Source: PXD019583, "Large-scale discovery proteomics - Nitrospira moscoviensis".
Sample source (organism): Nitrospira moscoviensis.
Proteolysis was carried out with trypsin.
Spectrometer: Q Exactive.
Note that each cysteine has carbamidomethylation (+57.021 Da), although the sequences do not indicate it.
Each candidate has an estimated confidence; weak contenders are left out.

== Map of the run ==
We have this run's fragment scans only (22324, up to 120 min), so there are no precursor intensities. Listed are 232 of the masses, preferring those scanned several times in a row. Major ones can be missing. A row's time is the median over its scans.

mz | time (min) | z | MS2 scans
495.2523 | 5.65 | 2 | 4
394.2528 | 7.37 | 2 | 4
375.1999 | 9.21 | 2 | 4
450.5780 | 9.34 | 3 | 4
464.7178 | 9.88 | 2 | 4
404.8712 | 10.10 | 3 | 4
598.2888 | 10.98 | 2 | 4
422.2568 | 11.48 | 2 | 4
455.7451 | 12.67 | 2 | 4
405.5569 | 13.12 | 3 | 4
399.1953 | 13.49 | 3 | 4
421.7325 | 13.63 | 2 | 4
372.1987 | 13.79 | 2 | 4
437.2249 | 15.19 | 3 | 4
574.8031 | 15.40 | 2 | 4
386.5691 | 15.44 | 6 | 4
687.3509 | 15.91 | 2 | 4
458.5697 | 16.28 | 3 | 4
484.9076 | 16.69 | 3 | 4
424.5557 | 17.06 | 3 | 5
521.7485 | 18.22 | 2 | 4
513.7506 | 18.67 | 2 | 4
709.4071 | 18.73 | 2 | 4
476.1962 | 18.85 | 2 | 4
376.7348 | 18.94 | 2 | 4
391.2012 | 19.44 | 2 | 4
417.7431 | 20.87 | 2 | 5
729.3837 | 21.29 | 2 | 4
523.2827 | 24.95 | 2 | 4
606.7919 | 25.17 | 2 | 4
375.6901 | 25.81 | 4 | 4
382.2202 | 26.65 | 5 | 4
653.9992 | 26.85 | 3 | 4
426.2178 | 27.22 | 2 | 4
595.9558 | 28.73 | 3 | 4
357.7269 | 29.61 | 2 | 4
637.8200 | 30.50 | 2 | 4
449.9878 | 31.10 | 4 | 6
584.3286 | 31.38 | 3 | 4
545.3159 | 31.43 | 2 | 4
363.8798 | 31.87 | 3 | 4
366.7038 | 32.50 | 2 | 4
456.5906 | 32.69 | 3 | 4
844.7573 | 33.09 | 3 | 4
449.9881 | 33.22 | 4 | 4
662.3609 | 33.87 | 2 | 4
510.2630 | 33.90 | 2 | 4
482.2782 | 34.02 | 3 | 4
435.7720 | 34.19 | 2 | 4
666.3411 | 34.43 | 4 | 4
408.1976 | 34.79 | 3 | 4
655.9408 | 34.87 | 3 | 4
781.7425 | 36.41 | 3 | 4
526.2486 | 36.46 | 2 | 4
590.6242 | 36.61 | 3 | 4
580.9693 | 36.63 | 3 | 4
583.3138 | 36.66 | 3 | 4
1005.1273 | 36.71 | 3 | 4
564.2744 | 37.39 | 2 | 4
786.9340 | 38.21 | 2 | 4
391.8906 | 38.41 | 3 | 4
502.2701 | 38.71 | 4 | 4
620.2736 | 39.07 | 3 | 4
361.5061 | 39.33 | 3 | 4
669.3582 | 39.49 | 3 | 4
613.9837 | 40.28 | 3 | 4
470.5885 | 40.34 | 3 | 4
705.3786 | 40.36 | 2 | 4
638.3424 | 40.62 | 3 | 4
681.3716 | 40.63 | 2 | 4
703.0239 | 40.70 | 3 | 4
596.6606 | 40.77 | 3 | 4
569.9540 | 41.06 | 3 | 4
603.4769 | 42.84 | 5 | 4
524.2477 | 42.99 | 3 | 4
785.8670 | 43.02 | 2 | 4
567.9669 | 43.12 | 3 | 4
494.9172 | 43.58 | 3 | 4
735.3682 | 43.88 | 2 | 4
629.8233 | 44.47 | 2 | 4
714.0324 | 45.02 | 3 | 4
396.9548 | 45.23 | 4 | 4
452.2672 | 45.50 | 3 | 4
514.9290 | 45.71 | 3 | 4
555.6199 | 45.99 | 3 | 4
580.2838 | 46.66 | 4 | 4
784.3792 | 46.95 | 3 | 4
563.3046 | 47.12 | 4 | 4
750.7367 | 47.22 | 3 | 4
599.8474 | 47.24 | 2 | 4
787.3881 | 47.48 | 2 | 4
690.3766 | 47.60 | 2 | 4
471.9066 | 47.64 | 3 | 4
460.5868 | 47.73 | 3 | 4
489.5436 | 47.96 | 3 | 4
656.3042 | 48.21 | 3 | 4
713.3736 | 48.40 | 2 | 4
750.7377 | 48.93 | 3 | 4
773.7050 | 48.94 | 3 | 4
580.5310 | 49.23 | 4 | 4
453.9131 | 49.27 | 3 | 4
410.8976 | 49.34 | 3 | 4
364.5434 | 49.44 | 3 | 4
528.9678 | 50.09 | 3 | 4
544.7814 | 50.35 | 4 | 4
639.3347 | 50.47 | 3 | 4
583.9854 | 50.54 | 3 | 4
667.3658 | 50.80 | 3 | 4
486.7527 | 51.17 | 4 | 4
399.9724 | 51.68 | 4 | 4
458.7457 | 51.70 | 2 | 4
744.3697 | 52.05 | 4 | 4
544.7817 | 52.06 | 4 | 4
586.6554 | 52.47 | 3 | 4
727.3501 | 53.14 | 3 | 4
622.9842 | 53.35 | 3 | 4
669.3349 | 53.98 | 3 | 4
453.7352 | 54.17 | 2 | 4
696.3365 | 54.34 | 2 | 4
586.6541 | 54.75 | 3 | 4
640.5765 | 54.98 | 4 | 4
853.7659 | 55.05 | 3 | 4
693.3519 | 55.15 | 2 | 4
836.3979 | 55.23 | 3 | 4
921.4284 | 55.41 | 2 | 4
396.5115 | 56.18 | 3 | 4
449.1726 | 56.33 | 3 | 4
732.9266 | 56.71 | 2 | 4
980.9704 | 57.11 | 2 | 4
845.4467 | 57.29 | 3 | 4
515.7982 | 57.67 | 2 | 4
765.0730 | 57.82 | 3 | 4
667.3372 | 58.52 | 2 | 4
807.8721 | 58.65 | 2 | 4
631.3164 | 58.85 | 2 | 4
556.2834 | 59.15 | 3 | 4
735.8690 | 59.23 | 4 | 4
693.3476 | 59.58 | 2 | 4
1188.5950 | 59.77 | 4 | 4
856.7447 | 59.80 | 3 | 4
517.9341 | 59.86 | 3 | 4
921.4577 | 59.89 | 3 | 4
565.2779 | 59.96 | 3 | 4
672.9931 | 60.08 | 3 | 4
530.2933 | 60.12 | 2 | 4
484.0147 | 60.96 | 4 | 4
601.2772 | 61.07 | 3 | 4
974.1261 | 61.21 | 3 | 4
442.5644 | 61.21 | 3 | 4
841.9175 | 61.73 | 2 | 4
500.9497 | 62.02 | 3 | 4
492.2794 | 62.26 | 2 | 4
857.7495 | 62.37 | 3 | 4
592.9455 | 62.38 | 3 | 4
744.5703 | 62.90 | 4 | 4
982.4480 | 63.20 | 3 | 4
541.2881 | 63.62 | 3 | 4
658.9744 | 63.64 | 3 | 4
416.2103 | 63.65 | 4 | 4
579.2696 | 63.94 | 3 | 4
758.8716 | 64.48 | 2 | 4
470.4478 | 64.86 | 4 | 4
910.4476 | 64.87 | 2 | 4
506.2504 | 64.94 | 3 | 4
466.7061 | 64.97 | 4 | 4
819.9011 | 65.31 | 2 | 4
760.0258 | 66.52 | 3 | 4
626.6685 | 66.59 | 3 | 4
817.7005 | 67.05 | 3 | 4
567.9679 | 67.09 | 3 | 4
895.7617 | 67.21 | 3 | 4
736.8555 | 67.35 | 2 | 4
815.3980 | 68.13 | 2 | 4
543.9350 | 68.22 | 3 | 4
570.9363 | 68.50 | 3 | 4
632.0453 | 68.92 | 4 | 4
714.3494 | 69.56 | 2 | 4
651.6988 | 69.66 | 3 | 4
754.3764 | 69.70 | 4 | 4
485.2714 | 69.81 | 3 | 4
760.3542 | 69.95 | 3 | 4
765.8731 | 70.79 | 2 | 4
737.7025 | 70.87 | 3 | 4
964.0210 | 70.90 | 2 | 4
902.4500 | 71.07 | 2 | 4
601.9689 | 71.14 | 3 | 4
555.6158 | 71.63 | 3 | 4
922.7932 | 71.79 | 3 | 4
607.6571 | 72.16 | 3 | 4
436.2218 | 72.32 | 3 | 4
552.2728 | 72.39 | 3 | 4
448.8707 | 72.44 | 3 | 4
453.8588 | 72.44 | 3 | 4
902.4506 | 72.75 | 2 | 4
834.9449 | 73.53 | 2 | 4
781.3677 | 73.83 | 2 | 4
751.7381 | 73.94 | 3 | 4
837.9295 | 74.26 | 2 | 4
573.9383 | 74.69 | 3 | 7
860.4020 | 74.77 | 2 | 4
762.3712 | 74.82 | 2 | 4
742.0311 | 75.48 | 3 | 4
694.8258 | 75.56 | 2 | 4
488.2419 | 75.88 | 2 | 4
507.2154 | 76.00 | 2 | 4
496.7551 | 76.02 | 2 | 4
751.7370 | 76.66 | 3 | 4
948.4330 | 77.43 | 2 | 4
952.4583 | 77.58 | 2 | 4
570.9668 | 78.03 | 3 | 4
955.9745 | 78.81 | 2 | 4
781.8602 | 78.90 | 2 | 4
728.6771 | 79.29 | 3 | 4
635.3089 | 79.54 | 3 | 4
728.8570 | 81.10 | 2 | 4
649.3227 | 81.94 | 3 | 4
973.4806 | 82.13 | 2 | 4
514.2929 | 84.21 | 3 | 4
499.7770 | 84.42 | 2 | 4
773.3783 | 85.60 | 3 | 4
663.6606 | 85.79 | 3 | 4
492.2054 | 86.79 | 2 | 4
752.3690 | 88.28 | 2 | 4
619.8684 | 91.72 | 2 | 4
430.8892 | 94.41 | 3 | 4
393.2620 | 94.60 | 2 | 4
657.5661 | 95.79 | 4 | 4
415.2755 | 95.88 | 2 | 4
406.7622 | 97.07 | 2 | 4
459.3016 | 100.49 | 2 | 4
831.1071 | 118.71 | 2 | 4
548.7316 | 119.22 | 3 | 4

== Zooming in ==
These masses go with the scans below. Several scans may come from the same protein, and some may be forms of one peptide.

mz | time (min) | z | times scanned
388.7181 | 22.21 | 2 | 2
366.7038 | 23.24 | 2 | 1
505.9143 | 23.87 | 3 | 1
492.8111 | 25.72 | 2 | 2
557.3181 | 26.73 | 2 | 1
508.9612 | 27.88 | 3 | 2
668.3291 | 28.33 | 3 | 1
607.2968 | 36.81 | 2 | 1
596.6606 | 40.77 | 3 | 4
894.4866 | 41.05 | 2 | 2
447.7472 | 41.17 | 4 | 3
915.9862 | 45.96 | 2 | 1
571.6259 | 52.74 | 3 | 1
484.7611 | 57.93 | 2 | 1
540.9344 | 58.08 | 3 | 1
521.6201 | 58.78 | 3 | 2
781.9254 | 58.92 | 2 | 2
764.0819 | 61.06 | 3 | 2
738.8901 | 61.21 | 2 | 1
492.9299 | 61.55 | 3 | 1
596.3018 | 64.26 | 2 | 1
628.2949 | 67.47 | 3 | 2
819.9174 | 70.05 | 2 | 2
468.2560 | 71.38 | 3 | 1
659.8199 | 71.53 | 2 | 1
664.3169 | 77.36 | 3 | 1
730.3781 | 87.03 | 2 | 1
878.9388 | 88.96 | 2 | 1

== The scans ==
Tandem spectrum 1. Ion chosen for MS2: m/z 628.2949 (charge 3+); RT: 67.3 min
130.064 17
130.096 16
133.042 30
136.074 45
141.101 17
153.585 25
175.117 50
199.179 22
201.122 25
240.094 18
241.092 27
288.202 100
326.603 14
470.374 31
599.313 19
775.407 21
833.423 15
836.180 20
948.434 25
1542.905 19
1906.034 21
Candidates:
1. ALREESFDCCVLDLR (prob. 0.90)
Fragment assignments: y1 +R at 175.117, y2 +L at 288.202, y6 at 775.407, b5 at 599.313, b7 +SF at 833.423, b8 +D at 948.434, imm C(cam) at 133.042

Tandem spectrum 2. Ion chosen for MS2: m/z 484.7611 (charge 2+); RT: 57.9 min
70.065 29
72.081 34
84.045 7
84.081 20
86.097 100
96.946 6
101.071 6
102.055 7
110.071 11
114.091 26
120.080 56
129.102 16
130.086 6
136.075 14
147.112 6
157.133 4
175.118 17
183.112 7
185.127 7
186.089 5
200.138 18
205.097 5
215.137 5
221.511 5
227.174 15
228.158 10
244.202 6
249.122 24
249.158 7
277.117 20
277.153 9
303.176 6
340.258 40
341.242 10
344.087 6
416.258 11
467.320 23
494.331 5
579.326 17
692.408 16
Candidates:
1. FELYIAGR (prob. 0.99)
Fragment assignments: y1 +R at 175.118, y3 +AG at 303.176, y4 +I at 416.258, y5 +Y at 579.326, y6 +L at 692.408, b2 +FE at 277.117, a2 at 249.122, internal IA-CO at 157.133, internal IA at 185.127, internal LY-CO at 249.158, internal LY at 277.153, imm E-H2O at 84.045, imm L/I at 86.097, imm E at 102.055, imm F at 120.080, imm Y at 136.075

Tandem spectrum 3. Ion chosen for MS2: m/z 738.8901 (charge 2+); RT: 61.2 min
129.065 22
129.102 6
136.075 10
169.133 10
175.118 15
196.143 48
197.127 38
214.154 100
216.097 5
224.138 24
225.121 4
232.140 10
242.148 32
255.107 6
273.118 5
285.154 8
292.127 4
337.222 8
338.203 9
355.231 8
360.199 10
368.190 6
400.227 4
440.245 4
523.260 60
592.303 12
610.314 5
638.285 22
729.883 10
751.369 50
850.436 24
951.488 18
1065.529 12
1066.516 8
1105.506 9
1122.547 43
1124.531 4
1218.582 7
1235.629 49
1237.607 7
Candidates:
1. QILGNTVLDYQGR (prob. 0.99)
Fragment assignments: y1 +R at 175.118, y2 +G at 232.140, y3 +Q at 360.199, y4 +Y at 523.260, y5 +D at 638.285, y6 +L at 751.369, y7 +V at 850.436, y8 +T at 951.488, y9 +N at 1065.529, y10 +G at 1122.547, y11 +L at 1235.629, b2 +QI at 242.148, b3 +L at 355.231, b2-H2O at 224.138, b2-NH3 at 225.121, b3-H2O at 337.222, b3-NH3 at 338.203, b6-NH3 at 610.314, a2 at 214.154, prec-H2O++ at 729.883, internal NT at 216.097, internal GNT-H2O at 255.107, internal GNT at 273.118, internal LGN at 285.154, internal YQ at 292.127, imm Y at 136.075

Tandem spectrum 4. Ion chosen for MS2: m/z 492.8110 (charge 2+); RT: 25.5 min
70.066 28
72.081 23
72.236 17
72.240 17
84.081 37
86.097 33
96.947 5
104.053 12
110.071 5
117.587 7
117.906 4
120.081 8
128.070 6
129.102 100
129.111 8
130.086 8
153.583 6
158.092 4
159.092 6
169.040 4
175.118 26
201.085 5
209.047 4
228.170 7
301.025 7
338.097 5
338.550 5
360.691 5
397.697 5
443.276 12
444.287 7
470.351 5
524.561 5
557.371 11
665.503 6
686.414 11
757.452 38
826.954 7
Candidates:
1. VKAELGVIR (prob. 0.99)
Fragment assignments: y1 +R at 175.118, y4 +GVI at 444.287, y5 +L at 557.371, y6 +E at 686.414, y7 +A at 757.452, y8++ +K at 443.276, b2 +VK at 228.170, y1-NH3 at 158.092, imm V at 72.081, imm K-NH3 at 84.081, imm L/I at 86.097

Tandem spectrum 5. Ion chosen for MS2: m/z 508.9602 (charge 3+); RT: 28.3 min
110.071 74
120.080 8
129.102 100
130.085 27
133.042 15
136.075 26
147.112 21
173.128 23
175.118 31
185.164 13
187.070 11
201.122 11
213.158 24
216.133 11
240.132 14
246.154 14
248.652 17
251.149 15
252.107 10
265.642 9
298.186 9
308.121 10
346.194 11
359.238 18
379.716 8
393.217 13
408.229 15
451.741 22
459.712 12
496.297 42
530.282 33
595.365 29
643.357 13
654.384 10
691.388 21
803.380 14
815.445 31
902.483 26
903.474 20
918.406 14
Candidates:
1. SKAEIDKVSLGLHK (prob. 0.60)
Fragment assignments: y1 +K at 147.112, y6 at 654.384, b2 +SK at 216.133, y1-H2O at 129.102, y1-NH3 at 130.085, imm H at 110.071

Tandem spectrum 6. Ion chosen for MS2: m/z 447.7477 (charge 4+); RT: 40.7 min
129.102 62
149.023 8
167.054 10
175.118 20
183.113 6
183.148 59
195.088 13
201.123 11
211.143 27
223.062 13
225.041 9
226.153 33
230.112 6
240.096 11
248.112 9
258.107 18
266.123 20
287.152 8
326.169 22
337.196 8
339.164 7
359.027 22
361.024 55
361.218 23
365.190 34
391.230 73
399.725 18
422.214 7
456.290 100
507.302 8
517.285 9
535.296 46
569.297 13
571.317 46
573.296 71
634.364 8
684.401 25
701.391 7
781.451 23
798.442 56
Candidates:
1. HGAVLGVQEVPKPDVSR (prob. 0.99)
Fragment assignments: y1 +R at 175.118, y3 +VS at 361.218, y5 +PD at 573.296, y5++ at 287.152, y6 +K at 701.391, y7 +P at 798.442, y7++ at 399.725, b2 +HG at 195.088, b3 +A at 266.123, b4 +V at 365.190, b6 +LG at 535.296, b7 +V at 634.364, y4-NH3++ at 230.112, y10-NH3++ at 569.297, b3-H2O at 248.112, b6-H2O at 517.285, a4 at 337.196, a6 at 507.302, internal EVP at 326.169
Looks chimeric with: IPIDPAIR (2+), giving b2 at 211.143, y4 at 456.290, y5 at 571.317, y6 at 684.401, y7 at 781.451

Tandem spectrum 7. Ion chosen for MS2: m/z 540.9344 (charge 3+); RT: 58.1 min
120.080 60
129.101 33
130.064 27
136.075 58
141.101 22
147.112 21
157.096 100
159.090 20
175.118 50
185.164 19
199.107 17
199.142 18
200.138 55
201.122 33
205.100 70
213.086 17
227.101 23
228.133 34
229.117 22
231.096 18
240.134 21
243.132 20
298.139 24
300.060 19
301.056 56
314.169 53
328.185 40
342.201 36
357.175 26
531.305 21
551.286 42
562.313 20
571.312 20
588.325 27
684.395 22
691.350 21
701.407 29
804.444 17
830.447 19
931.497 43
Candidates:
1. EGVSFPEALEVCRK (prob. 0.90)
Fragment assignments: y1 +K at 147.112, y4 +VCR at 562.313, y5 +E at 691.350, y6 +L at 804.444, y9++ +PEA at 551.286, y1-H2O at 129.101, imm F at 120.080

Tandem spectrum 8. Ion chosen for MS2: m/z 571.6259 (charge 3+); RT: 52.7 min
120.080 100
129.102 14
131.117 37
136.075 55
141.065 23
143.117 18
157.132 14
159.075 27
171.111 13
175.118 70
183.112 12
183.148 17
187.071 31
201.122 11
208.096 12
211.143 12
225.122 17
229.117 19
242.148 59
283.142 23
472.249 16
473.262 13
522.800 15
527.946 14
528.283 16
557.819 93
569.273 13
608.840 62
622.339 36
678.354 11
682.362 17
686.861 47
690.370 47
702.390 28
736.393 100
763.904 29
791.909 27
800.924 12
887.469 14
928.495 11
Candidates:
1. GEFYTAVSRPPAVYR (prob. 0.99)
Fragment assignments: y1 +R at 175.118, y6 at 702.390, y8++ +SR at 473.262, y9++ +V at 522.800, y11++ +TA at 608.840, y12++ +Y at 690.370, y13++ +F at 763.904, b2 +GE at 187.071, y8-NH3 at 928.495, a2 at 159.075, internal AV-CO at 143.117, internal AV at 171.111, imm F at 120.080, imm Y at 136.075

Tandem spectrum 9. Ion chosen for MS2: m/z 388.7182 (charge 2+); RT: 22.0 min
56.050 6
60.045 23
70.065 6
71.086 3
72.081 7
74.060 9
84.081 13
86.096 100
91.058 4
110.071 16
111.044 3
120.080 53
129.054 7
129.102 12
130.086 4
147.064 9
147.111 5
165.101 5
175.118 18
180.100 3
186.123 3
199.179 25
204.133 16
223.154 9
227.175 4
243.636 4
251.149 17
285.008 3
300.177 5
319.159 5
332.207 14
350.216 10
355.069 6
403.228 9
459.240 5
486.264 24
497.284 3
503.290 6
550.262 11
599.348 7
Candidates: unidentified

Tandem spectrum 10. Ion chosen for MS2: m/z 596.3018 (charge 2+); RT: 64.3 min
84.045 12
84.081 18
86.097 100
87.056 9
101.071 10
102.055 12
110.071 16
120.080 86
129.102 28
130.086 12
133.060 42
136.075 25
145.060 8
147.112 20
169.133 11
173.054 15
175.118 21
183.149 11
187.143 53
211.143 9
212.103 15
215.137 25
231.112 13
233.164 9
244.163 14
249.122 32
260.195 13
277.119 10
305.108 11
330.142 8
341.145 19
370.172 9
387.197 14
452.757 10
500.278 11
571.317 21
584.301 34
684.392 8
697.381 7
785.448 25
Candidates:
1. EFAFLPNEPK (prob. 0.99)
Fragment assignments: y1 +K at 147.112, y2 +P at 244.163, y5 +PNE at 584.301, y6 +L at 697.381, b2 +EF at 277.119, y1-H2O at 129.102, y1-NH3 at 130.086, b3-H2O at 330.142, a1 at 102.055, a2 at 249.122, internal LP-CO at 183.149, internal LP at 211.143, internal PN at 212.103, internal PNE at 341.145, imm E-H2O at 84.045, imm K-NH3 at 84.081, imm L/I at 86.097, imm N at 87.056, imm F at 120.080

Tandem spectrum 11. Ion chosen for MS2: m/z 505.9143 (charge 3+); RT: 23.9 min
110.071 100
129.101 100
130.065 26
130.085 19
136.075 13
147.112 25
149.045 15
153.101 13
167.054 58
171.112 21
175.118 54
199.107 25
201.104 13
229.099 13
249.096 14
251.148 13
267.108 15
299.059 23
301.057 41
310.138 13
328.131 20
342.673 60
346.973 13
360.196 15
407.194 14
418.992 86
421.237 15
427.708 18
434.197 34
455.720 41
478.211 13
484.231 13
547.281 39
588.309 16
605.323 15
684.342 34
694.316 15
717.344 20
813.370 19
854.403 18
Candidates:
1. KSPMFAHEVEGQR (prob. 0.99)
Fragment assignments: y1 +R at 175.118, y3 +GQ at 360.196, y5 +VE at 588.309, y6 +E at 717.344, y7 +H at 854.403, y7++ at 427.708, y12++ at 694.316, b2-NH3 at 199.107, b8-H2O++ at 455.720, imm H at 110.071

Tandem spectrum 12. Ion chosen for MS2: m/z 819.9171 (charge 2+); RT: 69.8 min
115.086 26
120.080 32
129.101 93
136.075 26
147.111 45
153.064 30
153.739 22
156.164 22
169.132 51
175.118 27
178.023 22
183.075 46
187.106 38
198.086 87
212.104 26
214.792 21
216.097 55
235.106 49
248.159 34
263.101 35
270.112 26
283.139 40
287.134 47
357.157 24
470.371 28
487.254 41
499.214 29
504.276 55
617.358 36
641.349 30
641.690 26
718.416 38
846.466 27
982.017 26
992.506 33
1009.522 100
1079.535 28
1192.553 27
Candidates:
1. GSAAETLYQTIQQTK (prob. 0.99)
Fragment assignments: y1 +K at 147.111, y2 +T at 248.159, y4 +QQ at 504.276, y5 +I at 617.358, y6 +T at 718.416, y7 +Q at 846.466, y8 +Y at 1009.522, b3 +GSA at 216.097, b4 +A at 287.134, y1-H2O at 129.101, y4-NH3 at 487.254, y8-NH3 at 992.506, b3-H2O at 198.086, b6-H2O at 499.214, imm Y at 136.075

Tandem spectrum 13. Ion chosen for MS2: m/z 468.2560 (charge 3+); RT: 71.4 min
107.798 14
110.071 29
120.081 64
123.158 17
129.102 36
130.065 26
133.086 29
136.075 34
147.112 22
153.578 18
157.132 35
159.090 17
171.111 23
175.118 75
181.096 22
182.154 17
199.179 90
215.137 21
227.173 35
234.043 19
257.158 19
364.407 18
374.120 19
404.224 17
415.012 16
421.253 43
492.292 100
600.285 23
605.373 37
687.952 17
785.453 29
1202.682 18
Candidates:
1. LIEEDPTLAFVR (prob. 0.99)
Fragment assignments: y1 +R at 175.118, y3 +FV at 421.253, y4 +A at 492.292, y5 +L at 605.373, b2 +LI at 227.173, b5 +EED at 600.285, y2-NH3 at 257.158, y3-NH3 at 404.224, a2 at 199.179, internal TL at 215.137, internal EED at 374.120, imm F at 120.081

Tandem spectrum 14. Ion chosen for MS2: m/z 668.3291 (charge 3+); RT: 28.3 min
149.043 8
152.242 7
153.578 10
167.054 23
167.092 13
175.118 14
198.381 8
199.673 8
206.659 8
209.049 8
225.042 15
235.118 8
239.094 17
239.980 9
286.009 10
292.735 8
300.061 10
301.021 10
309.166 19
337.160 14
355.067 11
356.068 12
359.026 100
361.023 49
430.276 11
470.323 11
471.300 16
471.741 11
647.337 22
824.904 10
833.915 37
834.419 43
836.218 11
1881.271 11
Candidates:
1. AAGHPFEGRHPETGEVGVR (prob. 0.60)
Fragment assignments: y1 +R at 175.118, y4 +VGV at 430.276, y12++ at 647.337, y15++ +PFE at 833.915, b4 at 337.160, y15-H2O++ at 824.904, a4 at 309.166, y15++ isotope at 834.419

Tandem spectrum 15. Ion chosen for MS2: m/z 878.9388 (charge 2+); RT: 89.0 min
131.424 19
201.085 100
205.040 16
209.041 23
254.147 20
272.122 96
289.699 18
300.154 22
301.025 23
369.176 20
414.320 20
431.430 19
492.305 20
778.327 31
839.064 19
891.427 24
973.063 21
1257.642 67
Candidates:
1. AEALDPGVILDQMEQK (prob. 0.90)
Fragment assignments: y6 at 778.327, y7 +L at 891.427, y11 at 1257.642, b2 +AE at 201.085, b3 +A at 272.122, internal PGV at 254.147, internal ALD at 300.154, internal DPGV at 369.176

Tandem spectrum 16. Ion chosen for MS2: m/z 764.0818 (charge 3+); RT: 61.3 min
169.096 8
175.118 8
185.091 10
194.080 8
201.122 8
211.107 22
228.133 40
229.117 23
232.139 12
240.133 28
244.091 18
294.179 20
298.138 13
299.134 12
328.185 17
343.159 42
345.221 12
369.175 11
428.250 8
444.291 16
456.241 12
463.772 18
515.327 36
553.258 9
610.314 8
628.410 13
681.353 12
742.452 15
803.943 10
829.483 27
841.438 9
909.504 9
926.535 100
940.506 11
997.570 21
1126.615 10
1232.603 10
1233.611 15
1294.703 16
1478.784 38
Candidates:
1. VQDLVEKPSPAEAPSNLAVIGR (prob. 0.99)
Fragment assignments: y1 +R at 175.118, y2 +G at 232.139, y3 +I at 345.221, y4 +V at 444.291, y5 +A at 515.327, y6 +L at 628.410, y7 +N at 742.452, y8 +S at 829.483, y9 +P at 926.535, y9++ at 463.772, y10 +A at 997.570, y11 +E at 1126.615, y13 +PA at 1294.703, y15 +PS at 1478.784, y16++ +K at 803.943, b2 +VQ at 228.133, b3 +D at 343.159, b4 +L at 456.241, b8 at 909.504, b2-NH3 at 211.107, a4 at 428.250, internal PA at 169.096, internal PS at 185.091, internal DL-CO at 201.122, internal DL at 229.117, internal QD at 244.091, internal PAE at 298.138, internal PSN at 299.134, internal DLV at 328.185, internal PAEA at 369.175, internal PSPAEA at 553.258

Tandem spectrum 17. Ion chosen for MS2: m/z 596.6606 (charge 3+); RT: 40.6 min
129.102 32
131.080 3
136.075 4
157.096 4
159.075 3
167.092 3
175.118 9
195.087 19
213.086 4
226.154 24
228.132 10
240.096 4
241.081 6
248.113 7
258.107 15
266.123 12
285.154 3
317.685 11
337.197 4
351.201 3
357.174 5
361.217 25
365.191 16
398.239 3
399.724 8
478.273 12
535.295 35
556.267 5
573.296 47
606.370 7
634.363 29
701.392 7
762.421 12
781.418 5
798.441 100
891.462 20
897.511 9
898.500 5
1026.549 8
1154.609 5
Same neutral mass as scan 6, in a different charge state and at about the same time. Recurring here: that scan's b6, b7, y1, y3, y5, y6, y7 and y7++.
Candidates:
1. HGAVLGVQEVPKPDVSR (prob. 0.99)
Fragment assignments: y1 +R at 175.118, y3 +VS at 361.217, y5 +PD at 573.296, y6 +K at 701.392, y6++ at 351.201, y7 +P at 798.441, y7++ at 399.724, y8 +V at 897.511, y9 +E at 1026.549, y10 +Q at 1154.609, b2 +HG at 195.087, b3 +A at 266.123, b4 +V at 365.191, b5 +L at 478.273, b6 +G at 535.295, b7 +V at 634.363, b7++ at 317.685, b8 +Q at 762.421, b9 +E at 891.462, y5-NH3 at 556.267, y7-NH3 at 781.418, b3-H2O at 248.113, a2 at 167.092, a4 at 337.197, a7 at 606.370, internal GV-CO at 129.102, internal GV at 157.096, internal PD at 213.086, internal PK at 226.154, internal VQ at 228.132, internal QE-H2O at 240.096, internal QE at 258.107, internal GVQ at 285.154, internal VQE at 357.174, internal LGVQ at 398.239

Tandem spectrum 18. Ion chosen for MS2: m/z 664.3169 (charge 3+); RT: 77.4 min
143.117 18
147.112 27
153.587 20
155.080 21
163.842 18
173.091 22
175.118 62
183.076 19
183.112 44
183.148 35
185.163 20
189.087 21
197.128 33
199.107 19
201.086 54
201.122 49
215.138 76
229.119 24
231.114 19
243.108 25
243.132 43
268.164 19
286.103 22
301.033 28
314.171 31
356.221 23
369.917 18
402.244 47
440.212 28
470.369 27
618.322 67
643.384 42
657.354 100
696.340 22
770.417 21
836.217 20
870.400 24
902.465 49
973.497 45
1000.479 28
Candidates:
1. ELTDSVNQMAGNLTDQVR (prob. 0.90)
Fragment assignments: y1 +R at 175.118, y3 +QV at 402.244, y5 +TD at 618.322, y8 +GNL at 902.465, y9 +A at 973.497, b2 +EL at 243.132, a2 at 215.138, internal AGN at 243.108

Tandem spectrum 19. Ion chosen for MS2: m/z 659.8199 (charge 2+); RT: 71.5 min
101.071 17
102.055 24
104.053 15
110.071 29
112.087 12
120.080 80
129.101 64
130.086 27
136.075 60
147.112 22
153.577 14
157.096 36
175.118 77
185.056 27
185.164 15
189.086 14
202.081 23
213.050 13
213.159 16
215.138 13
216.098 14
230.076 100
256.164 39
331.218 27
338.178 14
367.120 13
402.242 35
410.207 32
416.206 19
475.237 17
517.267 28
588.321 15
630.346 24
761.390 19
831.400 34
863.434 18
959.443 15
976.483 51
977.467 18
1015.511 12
Candidates:
1. DNINTMIDNLR (prob. 0.99)
Fragment assignments: y1 +R at 175.118, y3 +NL at 402.242, y4 +D at 517.267, y5 +I at 630.346, y6 +M at 761.390, y8 +NT at 976.483, b2 +DN at 230.076, y8-NH3 at 959.443, b2-NH3 at 213.050, a2 at 202.081, imm M at 104.053, imm R-NH3 at 112.087

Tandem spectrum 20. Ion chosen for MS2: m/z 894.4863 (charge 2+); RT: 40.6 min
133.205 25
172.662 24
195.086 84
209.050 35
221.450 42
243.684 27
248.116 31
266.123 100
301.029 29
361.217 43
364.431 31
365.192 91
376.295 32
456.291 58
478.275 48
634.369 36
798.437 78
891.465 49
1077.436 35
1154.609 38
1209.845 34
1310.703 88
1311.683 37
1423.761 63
Same neutral mass as scan 17, in a different charge state and at about the same time. Recurring here: that scan's b3, b4, b5, b7, b9, y3, y7 and y10.
Candidates:
1. HGAVLGVQEVPKPDVSR (prob. 0.99)
Fragment assignments: y3 +VSR at 361.217, y7 at 798.437, y10 +QEV at 1154.609, y12 +GV at 1310.703, y13 +L at 1423.761, b2 +HG at 195.086, b3 +A at 266.123, b4 +V at 365.192, b5 +L at 478.275, b7 +GV at 634.369, b9 +QE at 891.465, b3-H2O at 248.116

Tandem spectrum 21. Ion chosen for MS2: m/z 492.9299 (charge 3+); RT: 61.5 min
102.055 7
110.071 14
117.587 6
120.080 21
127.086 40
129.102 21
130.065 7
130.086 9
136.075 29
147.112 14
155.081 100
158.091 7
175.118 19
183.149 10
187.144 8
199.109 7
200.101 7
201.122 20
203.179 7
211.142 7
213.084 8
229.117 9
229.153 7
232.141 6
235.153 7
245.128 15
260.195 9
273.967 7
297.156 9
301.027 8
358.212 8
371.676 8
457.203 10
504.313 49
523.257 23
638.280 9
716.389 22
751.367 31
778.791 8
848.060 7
Same neutral mass as scan 3, in a different charge state and at about the same time. Shared peaks include that scan's y1, y2, y4, y5 and y6.
Candidates:
1. QILGNTVLDYQGR (prob. 0.90)
Fragment assignments: y1 +R at 175.118, y2 +G at 232.141, y4 +YQ at 523.257, y5 +D at 638.280, y6 +L at 751.367, y1-NH3 at 158.091, imm Y at 136.075

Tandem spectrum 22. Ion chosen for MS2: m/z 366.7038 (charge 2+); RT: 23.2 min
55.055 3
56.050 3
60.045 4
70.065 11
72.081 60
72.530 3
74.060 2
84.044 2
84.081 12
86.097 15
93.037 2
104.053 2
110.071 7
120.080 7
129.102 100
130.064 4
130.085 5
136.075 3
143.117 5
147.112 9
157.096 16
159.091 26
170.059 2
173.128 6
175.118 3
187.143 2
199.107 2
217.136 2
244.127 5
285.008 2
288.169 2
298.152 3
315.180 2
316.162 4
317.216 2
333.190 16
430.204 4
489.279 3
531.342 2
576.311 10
Candidates:
1. GVSGVWK (prob. 0.98)
Fragment assignments: y1 +K at 147.112, y2 +W at 333.190, y4 +GV at 489.279, y5 +S at 576.311, b2 +GV at 157.096, b3 +S at 244.127, y1-NH3 at 130.085, y2-H2O at 315.180, y2-NH3 at 316.162, a2 at 129.102, internal SGVW at 430.204, imm S at 60.045, imm V at 72.081, imm K-NH3 at 84.081, imm W at 159.091

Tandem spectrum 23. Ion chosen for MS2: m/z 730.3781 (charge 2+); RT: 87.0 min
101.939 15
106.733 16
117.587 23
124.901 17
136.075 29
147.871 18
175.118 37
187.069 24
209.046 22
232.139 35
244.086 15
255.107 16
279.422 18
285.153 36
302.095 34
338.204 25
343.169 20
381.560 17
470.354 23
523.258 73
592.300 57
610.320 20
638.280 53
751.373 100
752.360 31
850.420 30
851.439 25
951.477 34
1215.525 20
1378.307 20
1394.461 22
Compared with scan 3, the neutral mass is about 17.02 Da lighter. Shared peaks include that scan's y1, y2, y4, y5, y6, y7 and y8. Shifted by that mass: that scan's b3 to 338.204.
Candidates:
1. [Gln->pyro-Glu]-QILGNTVLDYQGR (prob. 0.99)
Fragment assignments: y1 +R at 175.118, y2 +G at 232.139, y4 +YQ at 523.258, y5 +D at 638.280, y6 +L at 751.373, y7 +V at 850.420, y8 +T at 951.477, b3 +[Gln->pyro-Glu]-QIL at 338.204, b6 +GNT at 610.320, y3-NH3 at 343.169, b6-H2O at 592.300, internal LGN at 285.153, imm Y at 136.075

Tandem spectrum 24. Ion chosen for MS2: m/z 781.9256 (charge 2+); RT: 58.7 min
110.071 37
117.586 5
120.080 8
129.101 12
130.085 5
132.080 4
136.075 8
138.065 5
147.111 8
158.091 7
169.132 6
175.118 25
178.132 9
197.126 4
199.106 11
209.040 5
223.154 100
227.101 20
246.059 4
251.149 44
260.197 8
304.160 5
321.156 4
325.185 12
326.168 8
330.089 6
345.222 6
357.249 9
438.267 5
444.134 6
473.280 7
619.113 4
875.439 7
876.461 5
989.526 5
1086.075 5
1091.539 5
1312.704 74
Candidates:
1. HIPVQIISLEEER (prob. 0.90)
Fragment assignments: y1 +R at 175.118, y2 +E at 304.160, y7 at 875.439, y11 at 1312.704, b2 +HI at 251.149, y1-NH3 at 158.091, a2 at 223.154, internal PV-CO at 169.132, internal PV at 197.126, internal PVQ at 325.185, internal IPVQ at 438.267, imm H at 110.071

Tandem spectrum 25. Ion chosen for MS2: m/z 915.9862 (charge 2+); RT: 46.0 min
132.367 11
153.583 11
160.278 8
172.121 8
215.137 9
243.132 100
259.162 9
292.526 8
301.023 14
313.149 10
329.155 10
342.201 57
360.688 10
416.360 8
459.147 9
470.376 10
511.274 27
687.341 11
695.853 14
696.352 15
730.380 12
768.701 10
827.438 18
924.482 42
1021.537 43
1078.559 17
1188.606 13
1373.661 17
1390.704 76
Candidates:
1. LEVVPTNGPPPPASQATR (prob. 0.90)
Fragment assignments: y7 at 730.380, y8 +P at 827.438, y9 +P at 924.482, y10 +P at 1021.537, y10++ at 511.274, y11 +G at 1078.559, y14 +PTN at 1390.704, y14++ at 695.853, b2 +LE at 243.132, b3 +V at 342.201, y14-NH3 at 1373.661, y14-NH3++ at 687.341, a2 at 215.137, internal PTN at 313.149, y14++ isotope at 696.352

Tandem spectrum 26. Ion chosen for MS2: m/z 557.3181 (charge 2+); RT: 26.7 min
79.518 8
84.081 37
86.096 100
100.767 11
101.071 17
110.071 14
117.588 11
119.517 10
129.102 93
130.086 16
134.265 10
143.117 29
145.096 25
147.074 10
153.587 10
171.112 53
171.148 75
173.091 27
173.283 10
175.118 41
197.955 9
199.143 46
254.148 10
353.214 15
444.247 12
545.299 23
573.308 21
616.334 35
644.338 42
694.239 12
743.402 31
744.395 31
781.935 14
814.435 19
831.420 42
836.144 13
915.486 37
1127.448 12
Candidates:
1. VVTAVANGNLR (prob. 0.99)
Fragment assignments: y1 +R at 175.118, y5 at 573.308, y6 +A at 644.338, y7 +V at 743.402, y8 +A at 814.435, y9 +T at 915.486, b2 +VV at 199.143, b4-H2O at 353.214, a2 at 171.148, imm L/I at 86.096
Looks chimeric with: VALSQATTAPR (2+), giving b2 at 171.112, y5 at 545.299, y6 at 616.334, y7 at 744.395, y8 at 831.420

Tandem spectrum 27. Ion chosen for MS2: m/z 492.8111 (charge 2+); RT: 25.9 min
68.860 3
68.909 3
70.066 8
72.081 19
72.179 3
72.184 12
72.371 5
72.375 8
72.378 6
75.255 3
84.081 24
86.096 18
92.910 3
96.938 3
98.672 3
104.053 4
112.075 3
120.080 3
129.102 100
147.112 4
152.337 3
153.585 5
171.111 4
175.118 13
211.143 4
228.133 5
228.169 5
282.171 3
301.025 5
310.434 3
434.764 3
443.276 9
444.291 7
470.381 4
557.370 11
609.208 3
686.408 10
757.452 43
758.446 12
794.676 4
The same precursor as scan 4 and at about the same time. Recurring here: that scan's b2, y1, y4, y5, y6, y7 and y8++.
Candidates:
1. VKAELGVIR (prob. 0.99)
Fragment assignments: y1 +R at 175.118, y4 +GVI at 444.291, y5 +L at 557.370, y6 +E at 686.408, y7 +A at 757.452, y8++ +K at 443.276, b2 +VK at 228.169, y8-NH3++ at 434.764, b2-NH3 at 211.143, imm V at 72.081, imm K-NH3 at 84.081, imm L/I at 86.096

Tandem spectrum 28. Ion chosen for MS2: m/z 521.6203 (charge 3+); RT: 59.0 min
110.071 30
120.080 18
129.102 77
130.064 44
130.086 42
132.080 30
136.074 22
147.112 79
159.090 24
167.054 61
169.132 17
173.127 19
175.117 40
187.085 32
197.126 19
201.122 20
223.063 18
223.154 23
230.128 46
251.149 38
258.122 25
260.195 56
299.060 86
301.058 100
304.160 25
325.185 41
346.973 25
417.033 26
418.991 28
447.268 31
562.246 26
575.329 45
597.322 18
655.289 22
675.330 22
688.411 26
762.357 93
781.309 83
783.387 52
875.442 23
The same neutral mass as scan 24, at another charge and at about the same time. Recurring here: that scan's b2, y1, y2 and y7.
Candidates:
1. HIPVQIISLEEER (prob. 0.99)
Fragment assignments: y1 +R at 175.117, y2 +E at 304.160, y4 +EE at 562.246, y5 +L at 675.330, y6 +S at 762.357, y7 +I at 875.442, b2 +HI at 251.149, b4 +PV at 447.268, b5 +Q at 575.329, b6 +I at 688.411, a2 at 223.154, internal PVQ at 325.185, imm H at 110.071

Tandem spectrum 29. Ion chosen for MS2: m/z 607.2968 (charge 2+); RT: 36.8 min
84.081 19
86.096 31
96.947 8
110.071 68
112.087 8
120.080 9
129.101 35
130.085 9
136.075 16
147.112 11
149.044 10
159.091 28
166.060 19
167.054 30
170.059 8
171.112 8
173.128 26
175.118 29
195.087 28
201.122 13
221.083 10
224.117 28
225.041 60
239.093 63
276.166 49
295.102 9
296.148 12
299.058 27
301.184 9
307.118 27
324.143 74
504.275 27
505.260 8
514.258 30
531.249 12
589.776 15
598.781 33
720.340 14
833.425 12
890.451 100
Candidates:
1. WHGLTDVETR (prob. 0.99)
Fragment assignments: y1 +R at 175.118, y2 +T at 276.166, y4 +VE at 504.275, y6 +TD at 720.340, y7 +L at 833.425, y8 +G at 890.451, y9++ +H at 514.258, b2 +WH at 324.143, a2 at 296.148, prec-NH3++ at 598.781, internal GL at 171.112, internal HG at 195.087, imm L/I at 86.096, imm H at 110.071, imm R-NH3 at 112.087, imm W at 159.091

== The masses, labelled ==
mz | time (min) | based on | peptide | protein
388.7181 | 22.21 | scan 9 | no label | -
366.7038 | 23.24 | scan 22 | GVSGVWK | histidine kinase (A0A0K2GE31)
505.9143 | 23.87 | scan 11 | KSPMFAHEVEGQR | galU
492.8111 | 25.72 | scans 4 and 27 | VKAELGVIR | J domain-containing protein (A0A0K2G918)
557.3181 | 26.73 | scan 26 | VVTAVANGNLR | histidine kinase (A0A0K2GE31)
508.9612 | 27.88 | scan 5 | SKAEIDKVSLGLHK (uncertain) | fusA, if the peptide is right
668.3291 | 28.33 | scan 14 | AAGHPFEGRHPETGEVGVR (uncertain) | fusA, if the peptide is right
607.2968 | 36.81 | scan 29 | WHGLTDVETR | lysU
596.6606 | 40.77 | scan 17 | HGAVLGVQEVPKPDVSR | galU
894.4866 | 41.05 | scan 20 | HGAVLGVQEVPKPDVSR | galU
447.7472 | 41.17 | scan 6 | HGAVLGVQEVPKPDVSR | galU
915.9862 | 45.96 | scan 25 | LEVVPTNGPPPPASQATR | top6B
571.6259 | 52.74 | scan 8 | GEFYTAVSRPPAVYR | top6B
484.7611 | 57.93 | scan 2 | FELYIAGR | lysU
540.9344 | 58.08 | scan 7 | EGVSFPEALEVCRK | fusA
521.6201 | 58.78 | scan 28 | HIPVQIISLEEER | histidine kinase (A0A0K2GE31)
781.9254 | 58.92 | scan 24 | HIPVQIISLEEER | histidine kinase (A0A0K2GE31)
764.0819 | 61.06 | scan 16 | VQDLVEKPSPAEAPSNLAVIGR | galU
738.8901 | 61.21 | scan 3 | QILGNTVLDYQGR | lysU
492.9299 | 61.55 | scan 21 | QILGNTVLDYQGR | lysU
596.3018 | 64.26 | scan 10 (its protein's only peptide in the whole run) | EFAFLPNEPK | Porin (A0A0K2GJ45) (rests on one peptide)
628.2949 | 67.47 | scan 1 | ALREESFDCCVLDLR | histidine kinase (A0A0K2GE31)
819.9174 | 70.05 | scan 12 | GSAAETLYQTIQQTK | top6B
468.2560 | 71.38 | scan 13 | LIEEDPTLAFVR | fusA
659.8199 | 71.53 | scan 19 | DNINTMIDNLR | histidine kinase (A0A0K2GE31)
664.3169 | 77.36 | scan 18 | ELTDSVNQMAGNLTDQVR | histidine kinase (A0A0K2GE31)
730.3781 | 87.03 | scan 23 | [Gln->pyro-Glu]-QILGNTVLDYQGR | lysU
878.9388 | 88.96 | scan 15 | AEALDPGVILDQMEQK | J domain-containing protein (A0A0K2G918)

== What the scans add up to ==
- Scans 1, 18, 19, 22, 24, 26 and 28: 6 peptides of histidine kinase (NITMOv2_2703, A0A0K2GE31). These scans cover residues 199-205, 758-775, 1056-1066, 1174-1184, 1784-1796 and 1871-1885 of its 2099 residues.
- Scans 2, 3, 21, 23 and 29: 3 peptides of Lysine--tRNA ligase (lysU, A0A0K2GCL3). These scans cover residues 146-155, 293-305 and 402-409 of its 494 residues.
- Scans 4, 15 and 27: 2 peptides of J domain-containing protein (NITMOv2_1030, A0A0K2G918). These scans cover residues 77-92 and 112-120 of its 212 residues.
- Scans 6, 11, 16, 17 and 20: 3 peptides of UTP--glucose-1-phosphate uridylyltransferase (galU, A0A0K2GG59). These scans cover residues 154-170, 186-207 and 241-253 of its 297 residues.
- Scans 7 and 13: 2 peptides of Elongation factor G (fusA, A0A0K2GC98). These scans cover residues 139-152 and 430-441 of its 700 residues. Scans 5 and 14 may belong here too.
- Scans 8, 12 and 25: 3 peptides of Type 2 DNA topoisomerase 6 subunit B (top6B, A0A0K2GCK6). These scans cover residues 100-117, 337-351 and 378-392 of its 681 residues.